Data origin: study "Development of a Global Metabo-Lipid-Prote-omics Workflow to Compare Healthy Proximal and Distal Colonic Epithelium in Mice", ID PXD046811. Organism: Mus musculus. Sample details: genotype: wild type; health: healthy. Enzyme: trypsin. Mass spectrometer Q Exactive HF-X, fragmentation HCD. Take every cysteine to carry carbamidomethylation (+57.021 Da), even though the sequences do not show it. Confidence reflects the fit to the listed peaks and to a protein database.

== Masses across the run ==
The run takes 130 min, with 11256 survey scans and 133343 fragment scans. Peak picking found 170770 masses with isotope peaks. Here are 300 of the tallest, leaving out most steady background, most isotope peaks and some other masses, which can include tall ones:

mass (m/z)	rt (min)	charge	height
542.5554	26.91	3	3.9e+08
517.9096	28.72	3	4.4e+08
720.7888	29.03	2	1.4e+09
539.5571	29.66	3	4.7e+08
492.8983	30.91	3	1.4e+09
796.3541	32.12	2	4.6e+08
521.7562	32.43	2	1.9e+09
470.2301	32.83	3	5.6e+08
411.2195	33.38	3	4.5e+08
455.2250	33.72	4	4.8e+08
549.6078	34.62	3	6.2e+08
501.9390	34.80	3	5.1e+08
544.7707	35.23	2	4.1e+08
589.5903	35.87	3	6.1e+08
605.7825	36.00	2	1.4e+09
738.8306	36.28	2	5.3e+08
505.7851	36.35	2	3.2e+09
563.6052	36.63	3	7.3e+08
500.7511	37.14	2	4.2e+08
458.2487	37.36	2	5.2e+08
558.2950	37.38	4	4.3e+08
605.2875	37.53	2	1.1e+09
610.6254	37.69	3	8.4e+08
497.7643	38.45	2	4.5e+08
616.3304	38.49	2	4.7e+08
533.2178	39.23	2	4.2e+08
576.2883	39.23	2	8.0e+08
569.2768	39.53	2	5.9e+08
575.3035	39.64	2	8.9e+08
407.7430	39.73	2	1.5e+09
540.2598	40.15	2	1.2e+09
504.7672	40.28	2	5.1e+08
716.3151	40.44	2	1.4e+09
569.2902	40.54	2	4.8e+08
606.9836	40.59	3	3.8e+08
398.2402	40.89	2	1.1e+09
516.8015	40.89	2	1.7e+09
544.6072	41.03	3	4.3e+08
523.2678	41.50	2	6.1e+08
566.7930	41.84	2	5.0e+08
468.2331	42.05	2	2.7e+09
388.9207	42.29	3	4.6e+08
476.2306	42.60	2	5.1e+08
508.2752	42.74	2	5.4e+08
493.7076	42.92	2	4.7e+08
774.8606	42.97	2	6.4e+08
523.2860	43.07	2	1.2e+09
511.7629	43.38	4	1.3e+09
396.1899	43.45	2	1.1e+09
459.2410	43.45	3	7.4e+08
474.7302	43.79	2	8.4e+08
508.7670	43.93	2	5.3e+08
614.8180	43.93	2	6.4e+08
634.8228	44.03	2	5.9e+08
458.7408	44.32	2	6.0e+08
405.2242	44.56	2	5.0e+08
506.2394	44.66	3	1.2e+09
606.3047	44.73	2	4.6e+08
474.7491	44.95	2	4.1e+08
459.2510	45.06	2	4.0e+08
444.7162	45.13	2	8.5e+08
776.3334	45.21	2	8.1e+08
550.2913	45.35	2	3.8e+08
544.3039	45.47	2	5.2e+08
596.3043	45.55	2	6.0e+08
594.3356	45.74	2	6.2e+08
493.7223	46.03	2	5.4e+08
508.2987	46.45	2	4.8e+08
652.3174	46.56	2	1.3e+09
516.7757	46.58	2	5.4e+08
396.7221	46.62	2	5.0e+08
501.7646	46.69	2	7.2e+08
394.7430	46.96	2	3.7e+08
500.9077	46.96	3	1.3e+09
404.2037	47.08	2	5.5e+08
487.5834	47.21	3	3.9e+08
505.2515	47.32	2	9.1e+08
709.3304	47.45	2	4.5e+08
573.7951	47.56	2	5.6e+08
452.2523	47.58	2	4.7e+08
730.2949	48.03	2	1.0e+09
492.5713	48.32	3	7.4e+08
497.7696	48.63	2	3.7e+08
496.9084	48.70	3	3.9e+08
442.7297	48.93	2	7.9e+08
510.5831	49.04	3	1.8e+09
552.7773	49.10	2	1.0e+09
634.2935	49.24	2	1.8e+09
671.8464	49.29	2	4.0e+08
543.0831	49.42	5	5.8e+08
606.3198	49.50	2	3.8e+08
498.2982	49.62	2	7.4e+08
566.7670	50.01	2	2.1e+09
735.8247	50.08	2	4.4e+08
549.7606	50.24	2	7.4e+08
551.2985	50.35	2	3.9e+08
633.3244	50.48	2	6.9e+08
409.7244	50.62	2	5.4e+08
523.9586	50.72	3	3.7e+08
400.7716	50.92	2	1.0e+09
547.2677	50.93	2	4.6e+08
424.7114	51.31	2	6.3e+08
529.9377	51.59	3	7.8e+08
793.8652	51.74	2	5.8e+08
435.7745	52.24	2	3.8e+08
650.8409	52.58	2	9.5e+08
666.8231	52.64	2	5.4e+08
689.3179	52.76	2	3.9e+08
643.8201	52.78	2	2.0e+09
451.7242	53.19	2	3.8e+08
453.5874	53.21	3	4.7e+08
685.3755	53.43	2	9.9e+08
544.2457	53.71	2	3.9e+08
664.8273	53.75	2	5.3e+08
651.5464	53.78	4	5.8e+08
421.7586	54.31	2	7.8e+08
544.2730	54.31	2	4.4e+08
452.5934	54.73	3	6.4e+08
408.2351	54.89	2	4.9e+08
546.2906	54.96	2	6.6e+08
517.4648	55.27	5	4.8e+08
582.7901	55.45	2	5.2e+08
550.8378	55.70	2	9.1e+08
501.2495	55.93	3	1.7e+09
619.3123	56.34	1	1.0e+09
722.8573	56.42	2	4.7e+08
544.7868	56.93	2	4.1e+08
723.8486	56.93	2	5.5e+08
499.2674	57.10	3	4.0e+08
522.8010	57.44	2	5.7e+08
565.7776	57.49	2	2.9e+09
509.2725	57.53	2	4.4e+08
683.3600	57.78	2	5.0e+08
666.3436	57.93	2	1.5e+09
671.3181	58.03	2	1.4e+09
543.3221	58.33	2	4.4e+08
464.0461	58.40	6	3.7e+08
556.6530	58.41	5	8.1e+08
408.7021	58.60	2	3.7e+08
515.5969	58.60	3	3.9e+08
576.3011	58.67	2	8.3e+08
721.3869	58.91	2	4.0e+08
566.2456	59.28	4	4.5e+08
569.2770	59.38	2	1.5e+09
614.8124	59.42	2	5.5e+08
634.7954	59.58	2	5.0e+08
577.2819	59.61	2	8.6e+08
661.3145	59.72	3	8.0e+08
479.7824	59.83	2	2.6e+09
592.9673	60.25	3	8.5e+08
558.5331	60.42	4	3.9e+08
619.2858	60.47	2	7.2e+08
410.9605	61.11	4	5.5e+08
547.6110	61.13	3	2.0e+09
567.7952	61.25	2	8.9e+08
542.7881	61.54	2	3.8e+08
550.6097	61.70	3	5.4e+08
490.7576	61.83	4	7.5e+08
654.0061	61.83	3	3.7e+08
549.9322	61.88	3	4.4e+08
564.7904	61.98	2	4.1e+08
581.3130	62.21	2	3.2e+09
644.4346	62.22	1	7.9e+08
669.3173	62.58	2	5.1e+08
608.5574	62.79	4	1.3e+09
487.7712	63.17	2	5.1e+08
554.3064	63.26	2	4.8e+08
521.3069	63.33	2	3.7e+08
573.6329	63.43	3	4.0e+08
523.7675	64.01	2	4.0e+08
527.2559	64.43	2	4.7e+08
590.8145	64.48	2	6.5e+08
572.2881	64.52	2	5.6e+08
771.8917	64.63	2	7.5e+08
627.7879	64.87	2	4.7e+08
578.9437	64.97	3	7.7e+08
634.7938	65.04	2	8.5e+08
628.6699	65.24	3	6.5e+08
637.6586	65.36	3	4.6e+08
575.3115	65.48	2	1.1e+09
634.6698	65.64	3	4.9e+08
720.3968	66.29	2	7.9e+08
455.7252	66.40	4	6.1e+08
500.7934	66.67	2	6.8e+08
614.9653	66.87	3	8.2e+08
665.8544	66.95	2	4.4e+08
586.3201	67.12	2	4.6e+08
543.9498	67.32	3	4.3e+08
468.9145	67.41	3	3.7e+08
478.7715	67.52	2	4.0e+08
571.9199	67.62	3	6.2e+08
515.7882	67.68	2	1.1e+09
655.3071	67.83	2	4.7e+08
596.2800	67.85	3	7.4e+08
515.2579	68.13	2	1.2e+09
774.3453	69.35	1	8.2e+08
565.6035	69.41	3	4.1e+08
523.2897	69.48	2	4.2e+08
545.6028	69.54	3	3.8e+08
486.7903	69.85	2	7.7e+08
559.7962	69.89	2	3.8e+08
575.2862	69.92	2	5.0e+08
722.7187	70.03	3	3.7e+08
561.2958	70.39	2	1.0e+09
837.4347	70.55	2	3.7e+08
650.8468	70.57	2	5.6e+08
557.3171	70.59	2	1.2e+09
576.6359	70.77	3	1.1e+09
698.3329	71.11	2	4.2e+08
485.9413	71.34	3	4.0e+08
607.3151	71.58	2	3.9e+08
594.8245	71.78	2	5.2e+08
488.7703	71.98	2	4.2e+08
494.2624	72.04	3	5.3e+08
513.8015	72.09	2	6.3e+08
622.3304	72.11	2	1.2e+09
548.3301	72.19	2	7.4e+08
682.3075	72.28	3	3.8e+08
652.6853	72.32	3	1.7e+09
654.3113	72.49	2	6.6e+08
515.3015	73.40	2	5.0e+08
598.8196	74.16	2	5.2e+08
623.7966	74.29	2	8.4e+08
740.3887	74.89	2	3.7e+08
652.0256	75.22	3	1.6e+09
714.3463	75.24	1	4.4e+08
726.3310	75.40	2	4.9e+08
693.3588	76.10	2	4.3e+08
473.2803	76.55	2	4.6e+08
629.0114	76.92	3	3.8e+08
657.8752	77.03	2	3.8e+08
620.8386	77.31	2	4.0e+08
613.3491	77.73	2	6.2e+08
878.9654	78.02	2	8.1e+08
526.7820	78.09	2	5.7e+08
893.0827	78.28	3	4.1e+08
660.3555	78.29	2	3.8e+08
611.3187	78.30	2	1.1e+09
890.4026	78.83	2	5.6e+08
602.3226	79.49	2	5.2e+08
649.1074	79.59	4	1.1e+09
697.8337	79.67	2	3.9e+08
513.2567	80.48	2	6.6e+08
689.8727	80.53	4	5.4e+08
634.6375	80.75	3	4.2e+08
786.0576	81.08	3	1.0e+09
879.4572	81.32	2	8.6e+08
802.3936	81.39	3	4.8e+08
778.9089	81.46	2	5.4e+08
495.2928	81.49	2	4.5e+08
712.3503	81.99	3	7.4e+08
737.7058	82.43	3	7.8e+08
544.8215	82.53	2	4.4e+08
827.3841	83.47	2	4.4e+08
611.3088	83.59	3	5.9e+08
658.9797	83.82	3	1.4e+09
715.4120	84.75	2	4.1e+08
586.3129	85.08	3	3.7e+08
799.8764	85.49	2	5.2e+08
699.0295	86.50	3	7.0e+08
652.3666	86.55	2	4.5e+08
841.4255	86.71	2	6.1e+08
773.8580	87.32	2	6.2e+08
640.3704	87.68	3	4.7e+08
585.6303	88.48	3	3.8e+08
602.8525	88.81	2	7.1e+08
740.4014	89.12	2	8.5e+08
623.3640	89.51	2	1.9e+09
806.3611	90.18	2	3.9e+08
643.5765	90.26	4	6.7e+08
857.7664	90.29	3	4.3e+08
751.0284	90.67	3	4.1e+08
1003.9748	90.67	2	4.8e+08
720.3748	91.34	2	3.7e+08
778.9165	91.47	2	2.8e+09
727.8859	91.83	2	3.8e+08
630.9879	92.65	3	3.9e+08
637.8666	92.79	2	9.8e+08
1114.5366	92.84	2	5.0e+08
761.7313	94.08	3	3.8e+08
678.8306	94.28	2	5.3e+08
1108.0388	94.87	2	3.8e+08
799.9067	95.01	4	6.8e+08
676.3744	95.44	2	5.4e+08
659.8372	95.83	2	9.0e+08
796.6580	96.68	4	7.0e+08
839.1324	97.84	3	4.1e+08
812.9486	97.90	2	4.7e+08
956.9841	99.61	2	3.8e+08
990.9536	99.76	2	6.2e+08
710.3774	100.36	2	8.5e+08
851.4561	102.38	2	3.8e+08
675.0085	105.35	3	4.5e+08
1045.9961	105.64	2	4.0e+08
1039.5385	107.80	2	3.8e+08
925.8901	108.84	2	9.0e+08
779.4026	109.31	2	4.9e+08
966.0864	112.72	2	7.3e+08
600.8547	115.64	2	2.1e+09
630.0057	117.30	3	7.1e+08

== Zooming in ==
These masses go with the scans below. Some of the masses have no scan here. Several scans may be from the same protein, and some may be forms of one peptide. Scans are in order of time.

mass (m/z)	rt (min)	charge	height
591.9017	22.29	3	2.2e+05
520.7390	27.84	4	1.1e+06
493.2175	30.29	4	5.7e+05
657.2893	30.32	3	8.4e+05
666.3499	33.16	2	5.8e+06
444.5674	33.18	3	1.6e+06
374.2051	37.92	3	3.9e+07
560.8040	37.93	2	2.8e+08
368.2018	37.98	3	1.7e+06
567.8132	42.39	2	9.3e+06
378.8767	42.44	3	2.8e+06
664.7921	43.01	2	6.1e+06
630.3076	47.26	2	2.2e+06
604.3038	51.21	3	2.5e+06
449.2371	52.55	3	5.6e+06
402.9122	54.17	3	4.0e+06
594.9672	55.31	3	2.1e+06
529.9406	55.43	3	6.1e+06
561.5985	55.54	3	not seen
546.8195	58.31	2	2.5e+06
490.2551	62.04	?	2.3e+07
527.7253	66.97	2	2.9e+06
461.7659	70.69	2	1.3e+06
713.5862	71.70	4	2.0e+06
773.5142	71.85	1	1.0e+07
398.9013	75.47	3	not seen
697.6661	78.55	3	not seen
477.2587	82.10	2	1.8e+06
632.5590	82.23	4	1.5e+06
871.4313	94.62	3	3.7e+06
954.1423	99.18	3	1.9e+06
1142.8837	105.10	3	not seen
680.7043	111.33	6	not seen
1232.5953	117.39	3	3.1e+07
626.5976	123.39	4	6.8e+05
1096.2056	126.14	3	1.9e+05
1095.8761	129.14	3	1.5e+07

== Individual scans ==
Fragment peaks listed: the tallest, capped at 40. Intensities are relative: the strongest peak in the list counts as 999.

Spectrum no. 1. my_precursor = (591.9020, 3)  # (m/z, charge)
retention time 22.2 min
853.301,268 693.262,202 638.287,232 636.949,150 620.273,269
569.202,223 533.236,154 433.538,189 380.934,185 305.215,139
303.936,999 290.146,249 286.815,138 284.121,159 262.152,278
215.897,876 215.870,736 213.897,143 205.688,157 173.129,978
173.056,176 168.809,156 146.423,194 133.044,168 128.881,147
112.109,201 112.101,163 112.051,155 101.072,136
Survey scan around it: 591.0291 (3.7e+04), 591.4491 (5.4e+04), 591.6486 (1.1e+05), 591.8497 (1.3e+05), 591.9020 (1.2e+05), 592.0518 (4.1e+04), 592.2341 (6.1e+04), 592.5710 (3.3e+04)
What each peak is: 290.146 y2; 533.236 y4; 693.262 y5; 853.301 y6; 638.287 b6; 620.273 b6-18; 101.072 imm(Q); 133.044 imm(C(cam))
Top candidate: HPQTSSPGECCQDDR [0.90]

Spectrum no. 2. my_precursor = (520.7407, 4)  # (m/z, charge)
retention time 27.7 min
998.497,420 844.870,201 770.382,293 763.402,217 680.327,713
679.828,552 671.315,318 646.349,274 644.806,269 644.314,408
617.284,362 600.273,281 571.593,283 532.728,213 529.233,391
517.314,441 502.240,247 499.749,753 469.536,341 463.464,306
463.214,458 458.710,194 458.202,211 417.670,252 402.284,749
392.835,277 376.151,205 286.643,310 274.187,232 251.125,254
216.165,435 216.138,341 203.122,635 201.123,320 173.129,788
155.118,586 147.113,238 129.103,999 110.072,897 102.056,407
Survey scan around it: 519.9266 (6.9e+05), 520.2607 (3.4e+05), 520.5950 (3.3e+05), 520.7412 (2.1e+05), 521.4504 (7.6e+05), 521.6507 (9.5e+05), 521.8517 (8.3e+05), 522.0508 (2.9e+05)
What each peak is: 147.113 y1; 402.284 y3; 517.314 y4; 646.349 y5; 998.497 y9; 499.749 y9^2; 571.593 y15^3; 617.284 y16^3; 463.214 y16^4; 129.103 y1-18; 532.728 b9-18^2; 203.122 a2; 102.056 imm(E); 110.072 imm(H); 463.464 y16^4 iso1
Top candidate: VMHTQCHSTPDS(-18.01)AEDVRK [0.20] or VMHTQCHSTPD(-18.01)SAEDVRK [0.15]

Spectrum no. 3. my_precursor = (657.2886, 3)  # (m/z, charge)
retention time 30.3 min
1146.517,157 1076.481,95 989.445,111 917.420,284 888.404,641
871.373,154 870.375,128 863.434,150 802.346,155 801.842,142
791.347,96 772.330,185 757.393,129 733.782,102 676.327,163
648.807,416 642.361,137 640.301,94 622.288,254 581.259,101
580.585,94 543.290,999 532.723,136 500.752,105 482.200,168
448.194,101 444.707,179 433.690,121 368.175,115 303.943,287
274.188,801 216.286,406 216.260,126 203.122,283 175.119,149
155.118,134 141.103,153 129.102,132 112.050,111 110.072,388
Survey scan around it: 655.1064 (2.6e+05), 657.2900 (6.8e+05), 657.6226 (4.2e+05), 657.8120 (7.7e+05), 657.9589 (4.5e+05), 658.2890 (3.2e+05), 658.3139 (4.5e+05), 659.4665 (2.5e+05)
What each peak is: 175.119 y1; 274.188 y2; 676.327 y6; 791.347 y7; 888.404 y8; 444.707 y8^2; 989.445 y9; 1076.481 y10; 801.842 y14^2; 870.375 y15^2; 580.585 y15^3; 368.175 b3; 871.373 y8-17; 482.200 b8-18^2; 532.723 b9-18^2; 203.122 a2; 110.072 imm(H); 802.346 y14^2 iso1
Top candidate: VMHTQCHSTPDSAEDVR [0.99]

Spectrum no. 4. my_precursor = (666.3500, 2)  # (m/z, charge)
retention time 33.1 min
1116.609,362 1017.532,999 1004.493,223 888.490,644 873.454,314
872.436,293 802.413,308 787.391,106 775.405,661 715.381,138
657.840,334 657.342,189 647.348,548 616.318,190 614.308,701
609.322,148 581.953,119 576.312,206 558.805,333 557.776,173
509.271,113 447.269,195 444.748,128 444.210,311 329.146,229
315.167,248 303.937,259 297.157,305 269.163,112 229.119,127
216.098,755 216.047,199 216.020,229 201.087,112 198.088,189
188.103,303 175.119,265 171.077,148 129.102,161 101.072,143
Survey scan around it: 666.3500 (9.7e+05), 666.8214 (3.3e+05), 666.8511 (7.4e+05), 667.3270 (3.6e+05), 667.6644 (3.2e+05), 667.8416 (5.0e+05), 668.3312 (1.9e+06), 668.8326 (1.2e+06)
What each peak is: 175.119 y1; 447.269 y4; 576.312 y5; 647.348 y6; 775.405 y7; 888.490 y8; 444.748 y8^2; 1017.532 y9; 509.271 y9^2; 1116.609 y10; 558.805 y10^2; 216.098 b2; 315.167 b3; 444.210 b4; 198.088 b2-18; 297.157 b3-18; 188.103 a2; 657.342 parent-18^2; 657.840 parent-17^2; 229.119 internal VE; 101.072 imm(Q)
Top candidate: NTVELQAESGKR [0.99]
Likely also present: AEQMASVQNAQR [z=2] - 201.087 b2; 329.146 b3; 616.318 y5; 715.381 y6; 802.413 y7; 873.454 y8; 1004.493 y9

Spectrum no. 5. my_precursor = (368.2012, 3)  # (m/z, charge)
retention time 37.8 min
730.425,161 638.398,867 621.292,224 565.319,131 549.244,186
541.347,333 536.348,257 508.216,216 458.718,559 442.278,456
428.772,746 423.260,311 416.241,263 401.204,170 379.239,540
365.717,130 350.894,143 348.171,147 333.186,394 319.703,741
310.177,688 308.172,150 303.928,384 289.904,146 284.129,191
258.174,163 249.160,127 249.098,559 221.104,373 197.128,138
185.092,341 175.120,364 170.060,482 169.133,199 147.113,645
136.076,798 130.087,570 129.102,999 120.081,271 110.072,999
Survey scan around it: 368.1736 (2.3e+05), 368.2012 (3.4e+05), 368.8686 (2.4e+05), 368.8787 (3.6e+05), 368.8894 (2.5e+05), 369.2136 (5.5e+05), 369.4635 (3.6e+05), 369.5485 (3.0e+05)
What each peak is: 147.113 y1; 310.177 y2; 423.260 y3; 536.348 y4; 730.425 y6; 365.717 y6^2; 416.241 y7^2; 284.129 b6^2; 129.102 y1-18; 130.087 y1-17; 549.244 b6-18; 308.172 internal GHL; 110.072 imm(H); 136.076 imm(Y)
Top candidate: ST(-18.01)TTGHLIYK [0.30] or STT(-18.01)TGHLIYK [0.30] or S(-18.01)TTTGHLIYK [0.25]

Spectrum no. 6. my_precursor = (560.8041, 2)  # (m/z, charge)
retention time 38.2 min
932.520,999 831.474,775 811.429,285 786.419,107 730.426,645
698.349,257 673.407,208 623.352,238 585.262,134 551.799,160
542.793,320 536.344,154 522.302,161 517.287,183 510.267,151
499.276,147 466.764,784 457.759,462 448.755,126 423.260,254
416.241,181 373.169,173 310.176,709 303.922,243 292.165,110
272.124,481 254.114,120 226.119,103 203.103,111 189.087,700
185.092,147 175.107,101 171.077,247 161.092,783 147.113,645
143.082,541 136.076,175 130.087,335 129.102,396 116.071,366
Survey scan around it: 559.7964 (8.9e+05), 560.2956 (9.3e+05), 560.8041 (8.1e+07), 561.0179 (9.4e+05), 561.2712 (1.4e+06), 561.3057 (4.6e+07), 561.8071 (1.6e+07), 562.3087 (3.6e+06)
What each peak is: 147.113 y1; 310.176 y2; 423.260 y3; 536.344 y4; 673.407 y5; 730.426 y6; 831.474 y7; 416.241 y7^2; 932.520 y8; 466.764 y8^2; 517.287 y9^2; 189.087 b2; 585.262 b6; 698.349 b7; 811.429 b8; 129.102 y1-18; 130.087 y1-17; 292.165 y2-18; 457.759 y8-18^2; 171.077 b2-18; 272.124 b3-18; 373.169 b4-18; 161.092 a2; 551.799 parent-18^2; 175.107 internal TT-28; 185.092 internal TT-18; 203.103 internal TT; 136.076 imm(Y)
Top candidate: STTTGHLIYK [0.99]

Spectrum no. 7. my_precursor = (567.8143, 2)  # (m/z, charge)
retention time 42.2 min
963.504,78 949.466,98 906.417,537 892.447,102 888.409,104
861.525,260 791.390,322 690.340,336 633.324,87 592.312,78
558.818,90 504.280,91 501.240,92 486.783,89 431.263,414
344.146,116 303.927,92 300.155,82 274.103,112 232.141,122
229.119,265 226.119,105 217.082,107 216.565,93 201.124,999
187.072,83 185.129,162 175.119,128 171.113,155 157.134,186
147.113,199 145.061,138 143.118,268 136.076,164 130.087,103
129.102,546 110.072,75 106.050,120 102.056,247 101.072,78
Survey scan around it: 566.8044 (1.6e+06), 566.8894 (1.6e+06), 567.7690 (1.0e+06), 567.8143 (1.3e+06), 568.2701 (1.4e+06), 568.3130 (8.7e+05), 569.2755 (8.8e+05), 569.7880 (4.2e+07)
What each peak is: 147.113 y1; 861.525 y7; 431.263 y7^2; 145.061 b2; 274.103 b3; 129.102 y1-18; 130.087 y1-17; 486.783 y8-18^2; 101.072 imm(Q); 102.056 imm(E)
Top candidate: SGEPQKFTLK [0.90]

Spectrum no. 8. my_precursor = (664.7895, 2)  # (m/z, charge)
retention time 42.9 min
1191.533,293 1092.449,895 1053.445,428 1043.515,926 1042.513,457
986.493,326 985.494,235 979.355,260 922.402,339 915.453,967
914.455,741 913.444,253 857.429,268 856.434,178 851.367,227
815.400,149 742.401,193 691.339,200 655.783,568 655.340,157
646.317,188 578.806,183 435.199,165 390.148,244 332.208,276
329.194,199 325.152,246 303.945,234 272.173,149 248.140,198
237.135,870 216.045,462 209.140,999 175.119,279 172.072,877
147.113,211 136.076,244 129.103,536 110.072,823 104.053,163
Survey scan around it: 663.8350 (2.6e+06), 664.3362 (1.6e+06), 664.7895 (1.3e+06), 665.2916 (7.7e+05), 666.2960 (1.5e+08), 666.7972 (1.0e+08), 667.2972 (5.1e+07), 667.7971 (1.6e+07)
What each peak is: 147.113 y1; 979.355 y7; 1092.449 y8; 1191.533 y9; 237.135 b2; 1053.445 b8; 129.103 y1-18; 332.208 b3-18; 209.140 a2; 655.783 parent-18^2; 110.072 imm(H); 136.076 imm(Y)
Top candidate: HVLCGYCYEK [0.99]

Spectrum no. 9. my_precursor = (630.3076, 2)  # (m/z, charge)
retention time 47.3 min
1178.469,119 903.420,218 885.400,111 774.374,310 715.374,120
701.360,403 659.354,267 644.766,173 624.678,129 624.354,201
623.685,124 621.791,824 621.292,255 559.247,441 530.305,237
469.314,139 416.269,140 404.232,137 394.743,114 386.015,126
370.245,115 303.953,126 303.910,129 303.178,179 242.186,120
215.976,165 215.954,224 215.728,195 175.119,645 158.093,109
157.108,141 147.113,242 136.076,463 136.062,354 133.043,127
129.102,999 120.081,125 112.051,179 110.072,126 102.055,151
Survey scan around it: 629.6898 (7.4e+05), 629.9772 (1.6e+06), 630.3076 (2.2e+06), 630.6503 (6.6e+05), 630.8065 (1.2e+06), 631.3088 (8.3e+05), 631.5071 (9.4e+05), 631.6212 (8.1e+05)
What each peak is: 175.119 y1; 701.360 y5; 559.247 b5; 157.108 y1-18; 158.093 y1-17; 621.292 parent-18^2; 621.791 parent-17^2; 102.055 imm(E); 136.076 imm(Y)
Top candidate: RTEGDYLSYR [0.60]
Likely also present: LKQVIQDCEDENIQR [z=3] - 242.186 b2; 303.178 y2; 370.245 b3; 469.314 b4; 530.305 y4; 774.374 y6; 903.420 y7; 1178.469 y9

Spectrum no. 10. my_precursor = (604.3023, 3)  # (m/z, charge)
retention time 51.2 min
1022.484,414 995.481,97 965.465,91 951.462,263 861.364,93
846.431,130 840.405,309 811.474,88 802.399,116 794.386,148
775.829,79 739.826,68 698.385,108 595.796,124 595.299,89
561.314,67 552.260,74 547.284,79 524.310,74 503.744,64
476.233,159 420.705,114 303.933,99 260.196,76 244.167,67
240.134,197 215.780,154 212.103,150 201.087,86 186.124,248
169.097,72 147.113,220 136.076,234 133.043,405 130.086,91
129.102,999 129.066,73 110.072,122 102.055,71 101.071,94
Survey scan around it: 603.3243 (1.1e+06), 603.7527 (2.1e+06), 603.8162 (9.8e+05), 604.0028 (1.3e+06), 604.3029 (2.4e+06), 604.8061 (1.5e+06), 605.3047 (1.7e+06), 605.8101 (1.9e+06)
What each peak is: 147.113 y1; 260.196 y2; 840.405 y7; 420.705 y7^2; 698.385 b6; 811.474 b7; 129.102 y1-18; 130.086 y1-17; 102.055 imm(E); 110.072 imm(H); 133.043 imm(C(cam))
Top candidate: IKNNIDICPECGHLK [0.90]

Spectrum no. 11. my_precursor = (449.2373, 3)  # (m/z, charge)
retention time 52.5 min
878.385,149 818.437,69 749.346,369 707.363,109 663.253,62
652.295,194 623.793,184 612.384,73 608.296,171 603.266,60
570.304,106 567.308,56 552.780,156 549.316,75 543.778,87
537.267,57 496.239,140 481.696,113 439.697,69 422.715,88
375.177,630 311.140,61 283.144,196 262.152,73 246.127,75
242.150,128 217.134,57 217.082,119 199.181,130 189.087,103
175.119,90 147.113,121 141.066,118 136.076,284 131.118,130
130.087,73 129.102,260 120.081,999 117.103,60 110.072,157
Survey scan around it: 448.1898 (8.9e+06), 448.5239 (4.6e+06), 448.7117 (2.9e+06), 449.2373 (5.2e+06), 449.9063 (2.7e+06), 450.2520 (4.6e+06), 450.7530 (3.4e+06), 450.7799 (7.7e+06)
What each peak is: 175.119 y1; 262.152 y2; 749.346 y6; 375.177 y6^2; 878.385 y7; 439.697 y7^2; 496.239 y8^2; 552.780 y9^2; 242.150 b2; 543.778 y9-18^2; 608.296 y10-17^2
Top candidate: LQLLEDDKESR [0.99]

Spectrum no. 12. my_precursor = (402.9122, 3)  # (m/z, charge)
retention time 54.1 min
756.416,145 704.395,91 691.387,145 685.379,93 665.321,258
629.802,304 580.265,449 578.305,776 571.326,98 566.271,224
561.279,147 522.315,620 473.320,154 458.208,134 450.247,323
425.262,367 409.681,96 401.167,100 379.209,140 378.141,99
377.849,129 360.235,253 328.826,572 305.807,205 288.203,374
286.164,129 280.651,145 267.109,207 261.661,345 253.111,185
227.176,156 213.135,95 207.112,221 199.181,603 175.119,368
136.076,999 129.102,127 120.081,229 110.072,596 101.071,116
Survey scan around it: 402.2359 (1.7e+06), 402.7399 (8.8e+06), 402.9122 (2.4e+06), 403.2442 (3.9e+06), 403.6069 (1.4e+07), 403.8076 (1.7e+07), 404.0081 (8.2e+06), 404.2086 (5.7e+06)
What each peak is: 175.119 y1; 360.235 y3; 473.320 y4; 136.076 imm(Y)
Top candidate: KYLESLIGKR [0.90]
Likely also present: HEEHERPPFVAYPHLR [z=5] - 267.109 b2; 288.203 y2; 425.262 y3; 522.315 y4; 685.379 y5; 756.416 y6

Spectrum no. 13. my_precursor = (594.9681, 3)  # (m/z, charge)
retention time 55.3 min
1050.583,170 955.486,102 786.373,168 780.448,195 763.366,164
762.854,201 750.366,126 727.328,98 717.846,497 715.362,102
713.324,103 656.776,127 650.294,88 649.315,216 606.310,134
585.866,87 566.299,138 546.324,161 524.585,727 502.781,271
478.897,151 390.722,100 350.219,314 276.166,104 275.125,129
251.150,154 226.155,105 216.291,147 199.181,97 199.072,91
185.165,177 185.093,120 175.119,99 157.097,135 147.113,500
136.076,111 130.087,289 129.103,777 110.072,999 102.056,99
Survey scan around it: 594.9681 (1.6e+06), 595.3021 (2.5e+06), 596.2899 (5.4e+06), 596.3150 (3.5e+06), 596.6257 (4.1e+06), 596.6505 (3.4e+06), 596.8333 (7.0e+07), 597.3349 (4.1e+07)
What each peak is: 147.113 y1; 955.486 y9; 750.366 y15^2; 185.093 b2; 129.103 y1-18; 130.087 y1-17; 226.155 y2-18; 717.846 b15-18^2; 157.097 a2; 102.056 imm(E); 110.072 imm(H)
Top candidate: SPVASVESASGETLHSPK [0.60]

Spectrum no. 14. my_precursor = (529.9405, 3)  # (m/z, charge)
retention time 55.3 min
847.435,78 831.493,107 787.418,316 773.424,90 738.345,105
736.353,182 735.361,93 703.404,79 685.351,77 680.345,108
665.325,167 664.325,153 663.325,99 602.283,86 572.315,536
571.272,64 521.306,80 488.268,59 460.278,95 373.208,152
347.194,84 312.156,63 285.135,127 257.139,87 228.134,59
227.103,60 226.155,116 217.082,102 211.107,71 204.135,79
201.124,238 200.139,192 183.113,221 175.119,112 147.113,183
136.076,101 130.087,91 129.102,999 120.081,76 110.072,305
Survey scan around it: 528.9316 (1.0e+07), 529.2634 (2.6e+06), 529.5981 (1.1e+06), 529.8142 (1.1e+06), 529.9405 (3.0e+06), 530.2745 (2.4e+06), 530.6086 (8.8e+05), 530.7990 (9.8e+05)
What each peak is: 147.113 y1; 347.194 y3; 460.278 y4; 847.435 y7; 488.268 y8^2; 572.315 y10^2; 680.345 y12^2; 129.102 y1-18; 130.087 y1-17; 211.107 b2-18; 312.156 b3-18; 201.124 a2
Top candidate: EVTDPAKCNLLAEK [0.99]

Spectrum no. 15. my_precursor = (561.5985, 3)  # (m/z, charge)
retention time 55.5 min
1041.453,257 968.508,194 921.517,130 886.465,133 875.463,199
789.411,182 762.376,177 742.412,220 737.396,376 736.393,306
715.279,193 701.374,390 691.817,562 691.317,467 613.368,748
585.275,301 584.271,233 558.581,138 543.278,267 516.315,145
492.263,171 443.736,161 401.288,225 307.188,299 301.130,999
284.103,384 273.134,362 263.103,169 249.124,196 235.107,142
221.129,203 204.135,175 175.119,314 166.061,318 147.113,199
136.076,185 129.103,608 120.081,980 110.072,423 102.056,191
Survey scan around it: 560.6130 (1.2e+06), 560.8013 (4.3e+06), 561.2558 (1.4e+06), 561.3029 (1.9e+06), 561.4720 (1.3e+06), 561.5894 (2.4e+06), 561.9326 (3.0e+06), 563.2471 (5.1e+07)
What each peak is: 175.119 y1; 401.288 y3; 516.315 y4; 613.368 y5; 307.188 y5^2; 742.412 y6; 968.508 y8; 263.103 b2; 715.279 b6; 235.107 a2; 102.056 imm(E); 110.072 imm(H); 120.081 imm(F)
Top candidate: FDSNHNPEEPDIIR [0.99]

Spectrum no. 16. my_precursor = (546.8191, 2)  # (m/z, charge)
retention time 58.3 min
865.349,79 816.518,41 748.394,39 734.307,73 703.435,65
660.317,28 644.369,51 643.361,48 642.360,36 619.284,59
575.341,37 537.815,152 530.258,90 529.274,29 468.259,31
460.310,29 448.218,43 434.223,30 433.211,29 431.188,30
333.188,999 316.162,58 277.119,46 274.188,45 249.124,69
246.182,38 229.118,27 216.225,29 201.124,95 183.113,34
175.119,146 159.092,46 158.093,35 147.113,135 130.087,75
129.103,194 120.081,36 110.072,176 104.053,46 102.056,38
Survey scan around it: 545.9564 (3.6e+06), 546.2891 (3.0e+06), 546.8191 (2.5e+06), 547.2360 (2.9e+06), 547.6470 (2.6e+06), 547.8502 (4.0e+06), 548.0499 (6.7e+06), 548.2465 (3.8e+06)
What each peak is: 147.113 y1; 246.182 y2; 460.310 y4; 575.341 y5; 703.435 y6; 816.518 y7; 277.119 b2; 129.103 y1-18; 130.087 y1-17; 102.056 a1; 249.124 a2; 537.815 parent-18^2; 120.081 imm(F)
Top candidate: EFIKDTLVK [0.99]

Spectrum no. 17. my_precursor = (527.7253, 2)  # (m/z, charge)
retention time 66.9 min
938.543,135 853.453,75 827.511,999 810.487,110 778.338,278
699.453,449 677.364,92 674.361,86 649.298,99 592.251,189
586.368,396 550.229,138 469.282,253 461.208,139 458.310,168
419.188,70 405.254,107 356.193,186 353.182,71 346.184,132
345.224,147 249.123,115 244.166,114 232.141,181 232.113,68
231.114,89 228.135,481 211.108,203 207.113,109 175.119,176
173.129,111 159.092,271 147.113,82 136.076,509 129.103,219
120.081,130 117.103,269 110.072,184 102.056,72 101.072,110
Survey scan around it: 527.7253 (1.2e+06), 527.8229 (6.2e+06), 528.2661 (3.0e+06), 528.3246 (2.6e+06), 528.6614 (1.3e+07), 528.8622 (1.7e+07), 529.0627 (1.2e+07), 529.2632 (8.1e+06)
What each peak is: 175.119 y1; 346.184 y3; 461.208 y4; 592.251 y5; 778.338 y6; 102.056 a1; 249.123 a2; 120.081 imm(F); 159.092 imm(W)
Top candidate: EFWMDGNR [0.99]
Likely also present: VQQIQLLGR [z=2] - 228.135 b2; 232.141 y2; 345.224 y3; 356.193 b3; 458.310 y4; 586.368 y5; 699.453 y6; 827.511 y7

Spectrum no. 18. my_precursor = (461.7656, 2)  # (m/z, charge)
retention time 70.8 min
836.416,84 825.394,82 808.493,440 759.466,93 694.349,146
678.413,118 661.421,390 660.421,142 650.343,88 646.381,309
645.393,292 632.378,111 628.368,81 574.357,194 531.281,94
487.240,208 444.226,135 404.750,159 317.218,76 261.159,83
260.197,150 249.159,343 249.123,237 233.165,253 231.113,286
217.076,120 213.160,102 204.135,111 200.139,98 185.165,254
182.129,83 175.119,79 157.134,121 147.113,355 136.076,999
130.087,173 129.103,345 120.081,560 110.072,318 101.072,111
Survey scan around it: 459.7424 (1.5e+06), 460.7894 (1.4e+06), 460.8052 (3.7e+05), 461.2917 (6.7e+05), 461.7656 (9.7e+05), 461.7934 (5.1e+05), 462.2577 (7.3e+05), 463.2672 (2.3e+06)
What each peak is: 147.113 y1; 204.135 y2; 317.218 y3; 646.381 y6; 759.466 y7; 129.103 y1-18; 130.087 y1-17; 628.368 y6-18; 249.159 a2; 136.076 imm(Y)
Top candidate: YLESLIGK [0.95]

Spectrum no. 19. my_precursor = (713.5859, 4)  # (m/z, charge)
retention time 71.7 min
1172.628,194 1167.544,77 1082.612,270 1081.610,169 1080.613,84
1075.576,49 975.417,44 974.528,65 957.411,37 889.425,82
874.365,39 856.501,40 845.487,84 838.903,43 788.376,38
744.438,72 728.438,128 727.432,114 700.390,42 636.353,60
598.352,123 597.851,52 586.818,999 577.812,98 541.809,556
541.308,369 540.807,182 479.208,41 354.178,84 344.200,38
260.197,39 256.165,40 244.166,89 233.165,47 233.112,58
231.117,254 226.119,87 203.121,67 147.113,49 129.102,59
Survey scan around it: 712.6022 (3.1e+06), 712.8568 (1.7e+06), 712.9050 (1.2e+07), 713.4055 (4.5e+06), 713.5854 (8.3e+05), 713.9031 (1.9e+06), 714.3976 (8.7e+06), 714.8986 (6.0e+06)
What each peak is: 147.113 y1; 244.166 y2; 788.376 y13^2; 838.903 y14^2; 889.425 y15^2; 874.365 b7; 975.417 b8; 129.102 y1-18; 1167.544 y10-17; 957.411 b8-18; 479.208 b8-18^2
Top candidate: CLRGEEETVTTLDYSHCSLEQVPK [0.90]
Likely also present: VGVPTETGALTLNR [z=2] - 256.165 b3; 744.438 y7; 845.487 y8; 974.528 y9; 1075.576 y10; 1172.628 y11

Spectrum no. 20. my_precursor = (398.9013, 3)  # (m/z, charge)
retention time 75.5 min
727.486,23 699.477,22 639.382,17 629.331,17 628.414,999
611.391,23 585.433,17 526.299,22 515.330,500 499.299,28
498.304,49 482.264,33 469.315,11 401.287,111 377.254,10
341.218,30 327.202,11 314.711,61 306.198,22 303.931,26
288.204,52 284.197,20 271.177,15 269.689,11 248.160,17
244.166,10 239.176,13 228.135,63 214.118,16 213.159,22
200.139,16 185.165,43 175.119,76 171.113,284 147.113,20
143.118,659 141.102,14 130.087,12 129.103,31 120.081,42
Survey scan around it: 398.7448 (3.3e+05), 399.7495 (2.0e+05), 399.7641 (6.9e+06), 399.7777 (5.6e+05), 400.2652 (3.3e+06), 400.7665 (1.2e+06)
What each peak is: 147.113 y1; 248.160 y2; 482.264 y4; 629.331 y5; 469.315 b4; 129.103 y1-18; 130.087 y1-17; 120.081 imm(F)
Top candidate: LKNLPFSFTK [0.90]

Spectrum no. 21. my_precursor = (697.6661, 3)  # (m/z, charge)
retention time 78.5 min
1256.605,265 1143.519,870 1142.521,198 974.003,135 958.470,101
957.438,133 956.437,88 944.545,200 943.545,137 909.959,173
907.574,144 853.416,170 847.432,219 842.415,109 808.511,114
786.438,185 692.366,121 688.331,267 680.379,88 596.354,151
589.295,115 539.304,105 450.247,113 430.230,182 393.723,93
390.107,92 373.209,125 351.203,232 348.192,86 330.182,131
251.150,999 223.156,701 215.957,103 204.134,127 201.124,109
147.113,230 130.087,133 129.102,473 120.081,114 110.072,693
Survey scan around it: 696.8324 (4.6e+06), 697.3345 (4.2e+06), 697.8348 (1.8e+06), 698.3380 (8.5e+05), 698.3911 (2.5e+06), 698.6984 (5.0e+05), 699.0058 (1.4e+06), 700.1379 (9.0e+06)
What each peak is: 147.113 y1; 786.438 y7; 393.723 y7^2; 958.470 y9; 129.102 y1-18; 130.087 y1-17; 201.124 a2; 120.081 imm(F)
Top candidate: LDDRMPFEGAGDPDQVSLK at M+1 [0.60] or VTFPDNYDAEERDKTYK [0.15]

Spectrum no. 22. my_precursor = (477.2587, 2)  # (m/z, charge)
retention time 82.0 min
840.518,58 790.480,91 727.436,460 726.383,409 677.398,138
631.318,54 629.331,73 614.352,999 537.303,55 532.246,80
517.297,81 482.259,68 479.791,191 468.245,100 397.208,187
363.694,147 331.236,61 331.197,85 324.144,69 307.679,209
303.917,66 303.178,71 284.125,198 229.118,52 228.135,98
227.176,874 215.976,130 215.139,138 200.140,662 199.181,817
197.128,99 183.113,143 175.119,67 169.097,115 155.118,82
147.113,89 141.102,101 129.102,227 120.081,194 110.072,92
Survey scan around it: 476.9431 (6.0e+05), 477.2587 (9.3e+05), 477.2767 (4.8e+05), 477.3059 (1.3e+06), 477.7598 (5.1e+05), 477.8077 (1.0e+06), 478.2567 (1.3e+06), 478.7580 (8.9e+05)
Relative to scan 20, this peptide measures about 241.18 Da lighter. The peaks in common include that scan's y1, y4 and y5. Shifted by that mass: that scan's b4 to 228.135 (b2 here).
What each peak is: 147.113 y1; 482.259 y4; 629.331 y5; 726.383 y6; 363.694 y6^2; 228.135 b2; 129.102 y1-18; 200.140 a2; 120.081 imm(F)
Top candidate: NLPFSFTK [0.99]

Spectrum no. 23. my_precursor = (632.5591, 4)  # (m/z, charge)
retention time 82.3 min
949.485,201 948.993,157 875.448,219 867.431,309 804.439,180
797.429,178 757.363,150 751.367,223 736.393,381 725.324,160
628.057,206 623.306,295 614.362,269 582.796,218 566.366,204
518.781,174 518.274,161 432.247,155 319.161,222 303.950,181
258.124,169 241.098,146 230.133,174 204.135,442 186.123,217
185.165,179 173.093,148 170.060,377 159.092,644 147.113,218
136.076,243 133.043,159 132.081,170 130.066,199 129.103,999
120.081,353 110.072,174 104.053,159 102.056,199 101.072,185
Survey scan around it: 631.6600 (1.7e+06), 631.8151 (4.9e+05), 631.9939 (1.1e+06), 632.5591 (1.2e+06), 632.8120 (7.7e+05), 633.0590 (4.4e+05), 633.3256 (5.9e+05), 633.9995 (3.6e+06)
What each peak is: 147.113 y1; 204.135 y2; 725.324 y6; 875.448 y15^2; 948.993 y16^2; 258.124 b2; 129.103 y1-18; 186.123 y2-18; 230.133 a2; 628.057 parent-17^4; 102.056 imm(E); 104.053 imm(M); 120.081 imm(F); 159.092 imm(W)
Top candidate: WAENEFSLRPIESNKFEMNGK at M+1 [0.85]

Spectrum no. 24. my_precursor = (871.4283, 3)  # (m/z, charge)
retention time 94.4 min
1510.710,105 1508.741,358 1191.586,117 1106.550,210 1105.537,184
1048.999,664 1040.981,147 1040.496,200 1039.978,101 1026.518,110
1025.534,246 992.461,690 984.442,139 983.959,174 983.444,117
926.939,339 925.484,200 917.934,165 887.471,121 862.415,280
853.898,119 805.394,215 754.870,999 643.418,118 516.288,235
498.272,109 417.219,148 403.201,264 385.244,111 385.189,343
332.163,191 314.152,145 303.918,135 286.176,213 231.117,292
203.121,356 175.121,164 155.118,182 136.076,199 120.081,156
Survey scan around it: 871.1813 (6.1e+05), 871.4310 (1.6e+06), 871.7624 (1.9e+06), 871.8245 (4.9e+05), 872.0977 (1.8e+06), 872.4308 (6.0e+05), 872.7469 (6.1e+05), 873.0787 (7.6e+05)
What each peak is: 175.121 y1; 643.418 y5; 887.471 y7; 1508.741 y13; 754.870 y13^2; 805.394 y14^2; 862.415 y15^2; 926.939 y16^2; 992.461 y17^2; 1048.999 y18^2; 1105.537 y19^2; 1191.586 y21^2; 231.117 b2; 332.163 b3; 403.201 b4; 516.288 b5; 853.898 y15-17^2; 917.934 y16-18^2; 983.444 y17-18^2; 983.959 y17-17^2; 1040.496 y18-17^2; 314.152 b3-18; 385.189 b4-18; 498.272 b5-18; 203.121 a2; 286.176 internal TAI; 417.219 internal MTAI
Top candidate: VMTAILMENTPGSENHEDIELLR [0.99]

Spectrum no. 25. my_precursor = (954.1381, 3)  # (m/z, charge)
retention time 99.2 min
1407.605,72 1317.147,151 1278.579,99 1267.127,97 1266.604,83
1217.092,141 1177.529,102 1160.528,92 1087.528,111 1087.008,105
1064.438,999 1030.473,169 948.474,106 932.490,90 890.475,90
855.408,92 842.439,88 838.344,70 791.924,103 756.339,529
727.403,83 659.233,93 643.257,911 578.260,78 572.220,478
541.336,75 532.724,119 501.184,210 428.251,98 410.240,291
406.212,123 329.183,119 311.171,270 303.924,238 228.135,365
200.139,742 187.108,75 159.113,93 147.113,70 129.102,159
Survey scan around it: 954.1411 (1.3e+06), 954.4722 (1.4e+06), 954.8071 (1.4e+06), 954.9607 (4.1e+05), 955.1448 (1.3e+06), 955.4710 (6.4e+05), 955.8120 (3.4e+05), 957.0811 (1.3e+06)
What each peak is: 147.113 y1; 406.212 y3; 578.260 y5; 838.344 y7; 1064.438 y9; 532.724 y9^2; 1177.529 y10; 1278.579 y11; 1407.605 y12; 1030.473 y17^2; 1087.008 y18^2; 1217.092 y20^2; 1317.147 y22^2; 228.135 b2; 329.183 b3; 428.251 b4; 541.336 b5; 727.403 b12^2; 791.924 b13^2; 842.439 b14^2; 129.102 y1-18; 311.171 b3-18; 410.240 b4-18; 890.475 b15-17^2; 200.139 a2; 948.474 parent-17^3; 659.233 internal PEEMGD
Top candidate: NITVLFLHCNKLETLPEEMGDMQK [0.99]

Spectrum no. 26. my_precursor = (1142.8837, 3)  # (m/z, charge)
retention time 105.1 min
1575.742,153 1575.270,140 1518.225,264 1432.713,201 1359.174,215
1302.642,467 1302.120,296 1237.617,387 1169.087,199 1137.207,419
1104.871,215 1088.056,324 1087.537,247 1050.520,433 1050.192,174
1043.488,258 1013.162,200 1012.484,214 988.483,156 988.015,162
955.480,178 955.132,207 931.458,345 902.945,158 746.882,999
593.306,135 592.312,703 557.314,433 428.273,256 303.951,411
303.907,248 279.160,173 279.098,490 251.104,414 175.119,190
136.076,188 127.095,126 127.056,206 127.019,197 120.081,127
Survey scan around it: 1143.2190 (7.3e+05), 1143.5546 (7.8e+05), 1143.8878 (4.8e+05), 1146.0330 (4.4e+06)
What each peak is: 175.119 y1; 428.273 y3; 557.314 y4; 279.160 y4^2; 592.312 y10^2; 746.882 y13^2; 902.945 y16^2; 931.458 y17^2; 988.015 y18^2; 1087.537 y20^2; 1169.087 y21^2; 1237.617 y22^2; 1302.120 y23^2; 1518.225 y27^2; 1012.484 y27^3; 1050.192 y28^3; 279.098 b2; 251.104 a2; 1137.207 parent-17^3; 120.081 imm(F); 136.076 imm(Y); 1050.520 y28^3 iso1
Top candidate: DYLGDFIEHYAQLGPSQPPDLAQAQDEPRR [0.90]

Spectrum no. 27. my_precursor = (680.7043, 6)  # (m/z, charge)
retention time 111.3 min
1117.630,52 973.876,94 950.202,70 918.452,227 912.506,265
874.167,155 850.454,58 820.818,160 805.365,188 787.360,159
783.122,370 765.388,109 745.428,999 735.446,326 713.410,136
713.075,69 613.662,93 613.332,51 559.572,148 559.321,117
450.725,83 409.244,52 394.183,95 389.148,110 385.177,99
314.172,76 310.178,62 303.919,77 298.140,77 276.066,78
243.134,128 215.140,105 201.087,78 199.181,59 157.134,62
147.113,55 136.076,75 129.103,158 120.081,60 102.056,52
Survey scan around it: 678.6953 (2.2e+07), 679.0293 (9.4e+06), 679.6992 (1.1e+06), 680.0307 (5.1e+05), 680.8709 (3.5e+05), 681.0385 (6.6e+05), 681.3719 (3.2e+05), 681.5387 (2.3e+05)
What each peak is: 147.113 y1; 310.178 y2; 409.244 y3; 735.446 y12^2; 713.075 y18^3; 1117.630 y19^2; 745.428 y19^3; 783.122 y20^3; 820.818 y21^3; 874.167 y22^3; 912.506 y23^3; 950.202 y24^3; 973.876 y25^3; 805.365 b9; 918.452 b10; 129.103 y1-18; 787.360 b9-18; 394.183 b9-18^2; 450.725 b10-18^2; 201.087 internal EA; 215.140 internal TL; 243.134 internal LE; 276.066 internal DC; 314.172 internal LEA; 389.148 internal LDC; 102.056 imm(E); 136.076 imm(Y); 713.410 y18^3 iso1
Top candidate: KDGSASGTTLLEALDCILPPTRPTDKPLRLPLQDVYK [0.90]

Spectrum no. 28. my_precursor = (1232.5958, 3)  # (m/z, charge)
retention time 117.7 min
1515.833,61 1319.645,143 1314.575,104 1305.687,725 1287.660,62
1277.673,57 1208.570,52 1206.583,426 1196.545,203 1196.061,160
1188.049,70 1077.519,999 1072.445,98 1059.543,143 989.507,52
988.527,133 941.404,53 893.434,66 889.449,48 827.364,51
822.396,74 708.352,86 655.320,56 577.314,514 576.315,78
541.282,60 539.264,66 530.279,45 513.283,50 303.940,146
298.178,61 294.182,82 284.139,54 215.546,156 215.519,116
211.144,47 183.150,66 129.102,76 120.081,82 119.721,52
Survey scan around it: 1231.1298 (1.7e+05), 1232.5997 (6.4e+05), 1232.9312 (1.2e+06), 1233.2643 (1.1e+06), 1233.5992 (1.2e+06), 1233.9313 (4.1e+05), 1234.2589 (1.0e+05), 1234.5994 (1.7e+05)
What each peak is: 294.182 y2; 577.314 y4; 708.352 y5; 822.396 y6; 893.434 y7; 1077.519 y9; 539.264 y9^2; 1319.645 y11; 1196.061 y21^2; 576.315 b5; 889.449 b8; 1059.543 b10; 530.279 b10^2; 1305.687 b12; 1515.833 b14; 129.102 y1-18; 1287.660 b12-18; 183.150 internal PI-28; 211.144 internal PI; 284.139 internal PW; 298.178 internal PIS; 541.282 internal PISGW; 655.320 internal PISGWN; 120.081 imm(F)
Top candidate: KIGYNPDTVAFVPISGWNGDNMLEPSANMPWFK [0.90]

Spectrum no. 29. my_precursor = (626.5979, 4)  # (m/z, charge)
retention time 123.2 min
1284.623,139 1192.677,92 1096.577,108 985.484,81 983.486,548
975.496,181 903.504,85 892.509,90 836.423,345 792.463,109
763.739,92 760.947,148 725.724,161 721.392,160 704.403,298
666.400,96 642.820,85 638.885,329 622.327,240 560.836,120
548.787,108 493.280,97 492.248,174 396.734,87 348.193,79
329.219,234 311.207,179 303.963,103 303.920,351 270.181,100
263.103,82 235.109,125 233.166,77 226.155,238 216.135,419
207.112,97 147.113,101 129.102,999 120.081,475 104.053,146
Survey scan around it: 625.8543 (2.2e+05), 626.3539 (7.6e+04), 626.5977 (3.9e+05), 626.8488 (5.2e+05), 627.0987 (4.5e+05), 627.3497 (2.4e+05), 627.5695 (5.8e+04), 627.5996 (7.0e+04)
What each peak is: 147.113 y1; 493.280 y4; 622.327 y5; 721.392 y6; 836.423 y7; 983.486 y8; 492.248 y8^2; 1096.577 y9; 548.787 y9^2; 1284.623 y11; 642.820 y11^2; 975.496 y17^2; 725.724 y19^3; 216.135 b2; 329.219 b3; 560.836 b10^2; 638.885 b12^2; 704.403 b13^2; 760.947 b14^2; 129.102 y1-18; 311.207 b3-18; 226.155 internal PK; 235.109 internal FD-28; 263.103 internal FD; 270.181 internal LVG; 104.053 imm(M); 120.081 imm(F)
Top candidate: SKLPKPVQELVGMIFDVESMKK [0.99]

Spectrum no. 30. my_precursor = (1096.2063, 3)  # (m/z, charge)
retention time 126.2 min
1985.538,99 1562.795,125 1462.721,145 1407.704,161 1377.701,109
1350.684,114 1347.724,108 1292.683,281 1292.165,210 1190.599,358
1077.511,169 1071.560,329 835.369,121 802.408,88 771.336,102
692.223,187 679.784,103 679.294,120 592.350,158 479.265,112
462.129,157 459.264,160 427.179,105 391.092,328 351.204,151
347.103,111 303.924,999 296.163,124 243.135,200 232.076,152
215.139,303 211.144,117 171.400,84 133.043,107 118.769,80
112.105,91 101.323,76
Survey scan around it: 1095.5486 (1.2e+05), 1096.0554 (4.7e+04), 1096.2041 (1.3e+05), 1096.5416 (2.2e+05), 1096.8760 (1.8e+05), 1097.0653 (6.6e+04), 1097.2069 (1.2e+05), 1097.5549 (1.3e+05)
What each peak is: 351.204 y3; 479.265 y4; 592.350 y5; 1071.560 y9; 1347.724 y11; 1462.721 y12; 1292.165 y23^2; 243.135 b2; 296.163 b3-18; 215.139 a2; 347.103 internal ACD; 391.092 internal CDD; 462.129 internal ACDD; 133.043 imm(C(cam))
Top candidate: ELACDDPEAEQVALLAVDYLN(+0.98)NHLLQGFK [0.45] or ELACDDPEAEQVALLAVDYLNN(+0.98)HLLQGFK [0.45]

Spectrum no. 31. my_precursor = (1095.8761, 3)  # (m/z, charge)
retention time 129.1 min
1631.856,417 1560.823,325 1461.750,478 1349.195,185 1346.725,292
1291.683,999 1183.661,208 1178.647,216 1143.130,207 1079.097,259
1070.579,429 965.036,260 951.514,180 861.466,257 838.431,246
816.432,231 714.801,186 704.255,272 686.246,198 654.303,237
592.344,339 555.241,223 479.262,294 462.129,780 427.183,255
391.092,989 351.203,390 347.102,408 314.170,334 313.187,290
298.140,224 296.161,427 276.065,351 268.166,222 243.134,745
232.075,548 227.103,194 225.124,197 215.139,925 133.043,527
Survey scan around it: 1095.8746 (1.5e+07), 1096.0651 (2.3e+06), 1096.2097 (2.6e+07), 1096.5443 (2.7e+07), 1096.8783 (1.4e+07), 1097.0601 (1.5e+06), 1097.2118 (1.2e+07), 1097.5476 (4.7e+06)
What each peak is: 351.203 y3; 479.262 y4; 592.344 y5; 1070.579 y9; 1183.661 y10; 1346.725 y11; 1461.750 y12; 1560.823 y13; 1631.856 y14; 816.432 y14^2; 965.036 y17^2; 1143.130 y20^2; 1178.647 y21^2; 1291.683 y23^2; 1349.195 y24^2; 243.134 b2; 314.170 b3; 704.255 b6; 225.124 b2-18; 296.161 b3-18; 686.246 b6-18; 215.139 a2; 227.103 internal PE; 232.075 internal AC; 276.065 internal CD; 298.140 internal PEA; 347.102 internal ACD; 391.092 internal CDD; 427.183 internal PEAE; 462.129 internal ACDD; 555.241 internal PEAEQ; 133.043 imm(C(cam))
Top candidate: ELACDDPEAEQVALLAVDYLNNHLLQGFK [0.99]

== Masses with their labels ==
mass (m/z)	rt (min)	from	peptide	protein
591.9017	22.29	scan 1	HPQTSSPGECCQDDR	Erbin
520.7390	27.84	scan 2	VMHTQCHSTPDS(-18.01)AEDVRK (only a guess)	Ahsg, if the peptide is right
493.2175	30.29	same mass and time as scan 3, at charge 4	VMHTQCHSTPDSAEDVR	Ahsg
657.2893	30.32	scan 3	VMHTQCHSTPDSAEDVR	Ahsg
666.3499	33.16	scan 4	NTVELQAESGKR	Ppm1g
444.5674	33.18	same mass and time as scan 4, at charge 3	NTVELQAESGKR	Ppm1g
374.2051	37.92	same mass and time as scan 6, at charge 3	STTTGHLIYK	Eef1a1 (or a close relative)
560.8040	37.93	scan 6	STTTGHLIYK	Eef1a1 (or a close relative)
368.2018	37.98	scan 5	ST(-18.01)TTGHLIYK (site uncertain)	Eef1a1 (or a close relative)
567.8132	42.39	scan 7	SGEPQKFTLK	Itgb1
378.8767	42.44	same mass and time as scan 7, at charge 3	SGEPQKFTLK	Itgb1
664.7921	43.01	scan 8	HVLCGYCYEK	Mrpl32
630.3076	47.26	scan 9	RTEGDYLSYR (uncertain)	Erbin, if the peptide is right
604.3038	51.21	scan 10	IKNNIDICPECGHLK	Mrpl32
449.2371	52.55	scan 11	LQLLEDDKESR	Parp1
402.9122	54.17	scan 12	KYLESLIGKR	Vip
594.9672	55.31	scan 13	SPVASVESASGETLHSPK (uncertain)	Ahsg, if the peptide is right
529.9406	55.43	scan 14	EVTDPAKCNLLAEK	Ahsg
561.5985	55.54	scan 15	FDSNHNPEEPDIIR	Erbin
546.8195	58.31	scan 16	EFIKDTLVK	Tom1l1
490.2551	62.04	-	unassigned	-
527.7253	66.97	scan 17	EFWMDGNR	Erbin
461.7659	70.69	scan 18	YLESLIGK	Vip (or a close relative)
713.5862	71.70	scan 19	CLRGEEETVTTLDYSHCSLEQVPK	Erbin
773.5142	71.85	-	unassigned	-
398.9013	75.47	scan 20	LKNLPFSFTK	Erbin (or a close relative)
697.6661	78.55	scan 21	LDDRMPFEGAGDPDQVSLK at M+1 (uncertain)	Vip, if the peptide is right
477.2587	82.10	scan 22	NLPFSFTK	Erbin (or a close relative)
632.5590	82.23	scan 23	WAENEFSLRPIESNKFEMNGK at M+1	Etv6
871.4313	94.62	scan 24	VMTAILMENTPGSENHEDIELLR	Tom1l1
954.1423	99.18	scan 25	NITVLFLHCNKLETLPEEMGDMQK	Erbin
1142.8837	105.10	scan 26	DYLGDFIEHYAQLGPSQPPDLAQAQDEPRR	Pura
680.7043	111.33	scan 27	KDGSASGTTLLEALDCILPPTRPTDKPLRLPLQDVYK	Eef1a1
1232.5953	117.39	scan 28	KIGYNPDTVAFVPISGWNGDNMLEPSANMPWFK	Eef1a1
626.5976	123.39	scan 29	SKLPKPVQELVGMIFDVESMKK	a variant or close relative of Parp1
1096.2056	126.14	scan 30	ELACDDPEAEQVALLAVDYLN(+0.98)NHLLQGFK (site uncertain)	Ahsg
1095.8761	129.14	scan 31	ELACDDPEAEQVALLAVDYLNNHLLQGFK	Ahsg

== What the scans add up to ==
- Scans 1, 15, 17, 19, 20, 22 and 25: 7 peptides of Erbin (Erbin, Q80TH2). These scans cover residues 16-39, 211-218, 346-369, 380-389, 943-956 and 1204-1218 of its 1402 residues. 2 of the peptides could also come from a close relative. Scan 9 may belong here too.
- Scans 3, 14, 30 and 31: 3 peptides of Alpha-2-HS-glycoprotein (Ahsg, P29699). These scans cover residues 29-57, 127-143 and 212-225 of its 345 residues. Scans 2 and 13 may belong here too.
- Scans 5, 6, 27 and 28: 3 peptides of Elongation factor 1-alpha 1 (Eef1a1, P10126). These scans cover residues 21-30, 180-212 and 219-255 of its 462 residues. 1 of the peptides could also come from a close relative.
- Scans 8 and 10: 2 peptides of Large ribosomal subunit protein bL32m (Mrpl32, Q9DCI9). These scans cover residues 102-116 and 119-128 of its 187 residues.
- Scans 11 and 29: 2 peptides of Poly [ADP-ribose] polymerase 1 (Parp1, P11103) or of its close relatives.
- Scans 12 and 18: 2 peptides of VIP peptides (Vip, P32648). These scans cover residues 101-110 of its 170 residues. 1 of the peptides could also come from a close relative. Scan 21 may belong here too.
- Scans 16 and 24: 2 peptides of TOM1-like protein 1 (Tom1l1, Q923U0). These scans cover residues 95-103 and 217-239 of its 474 residues.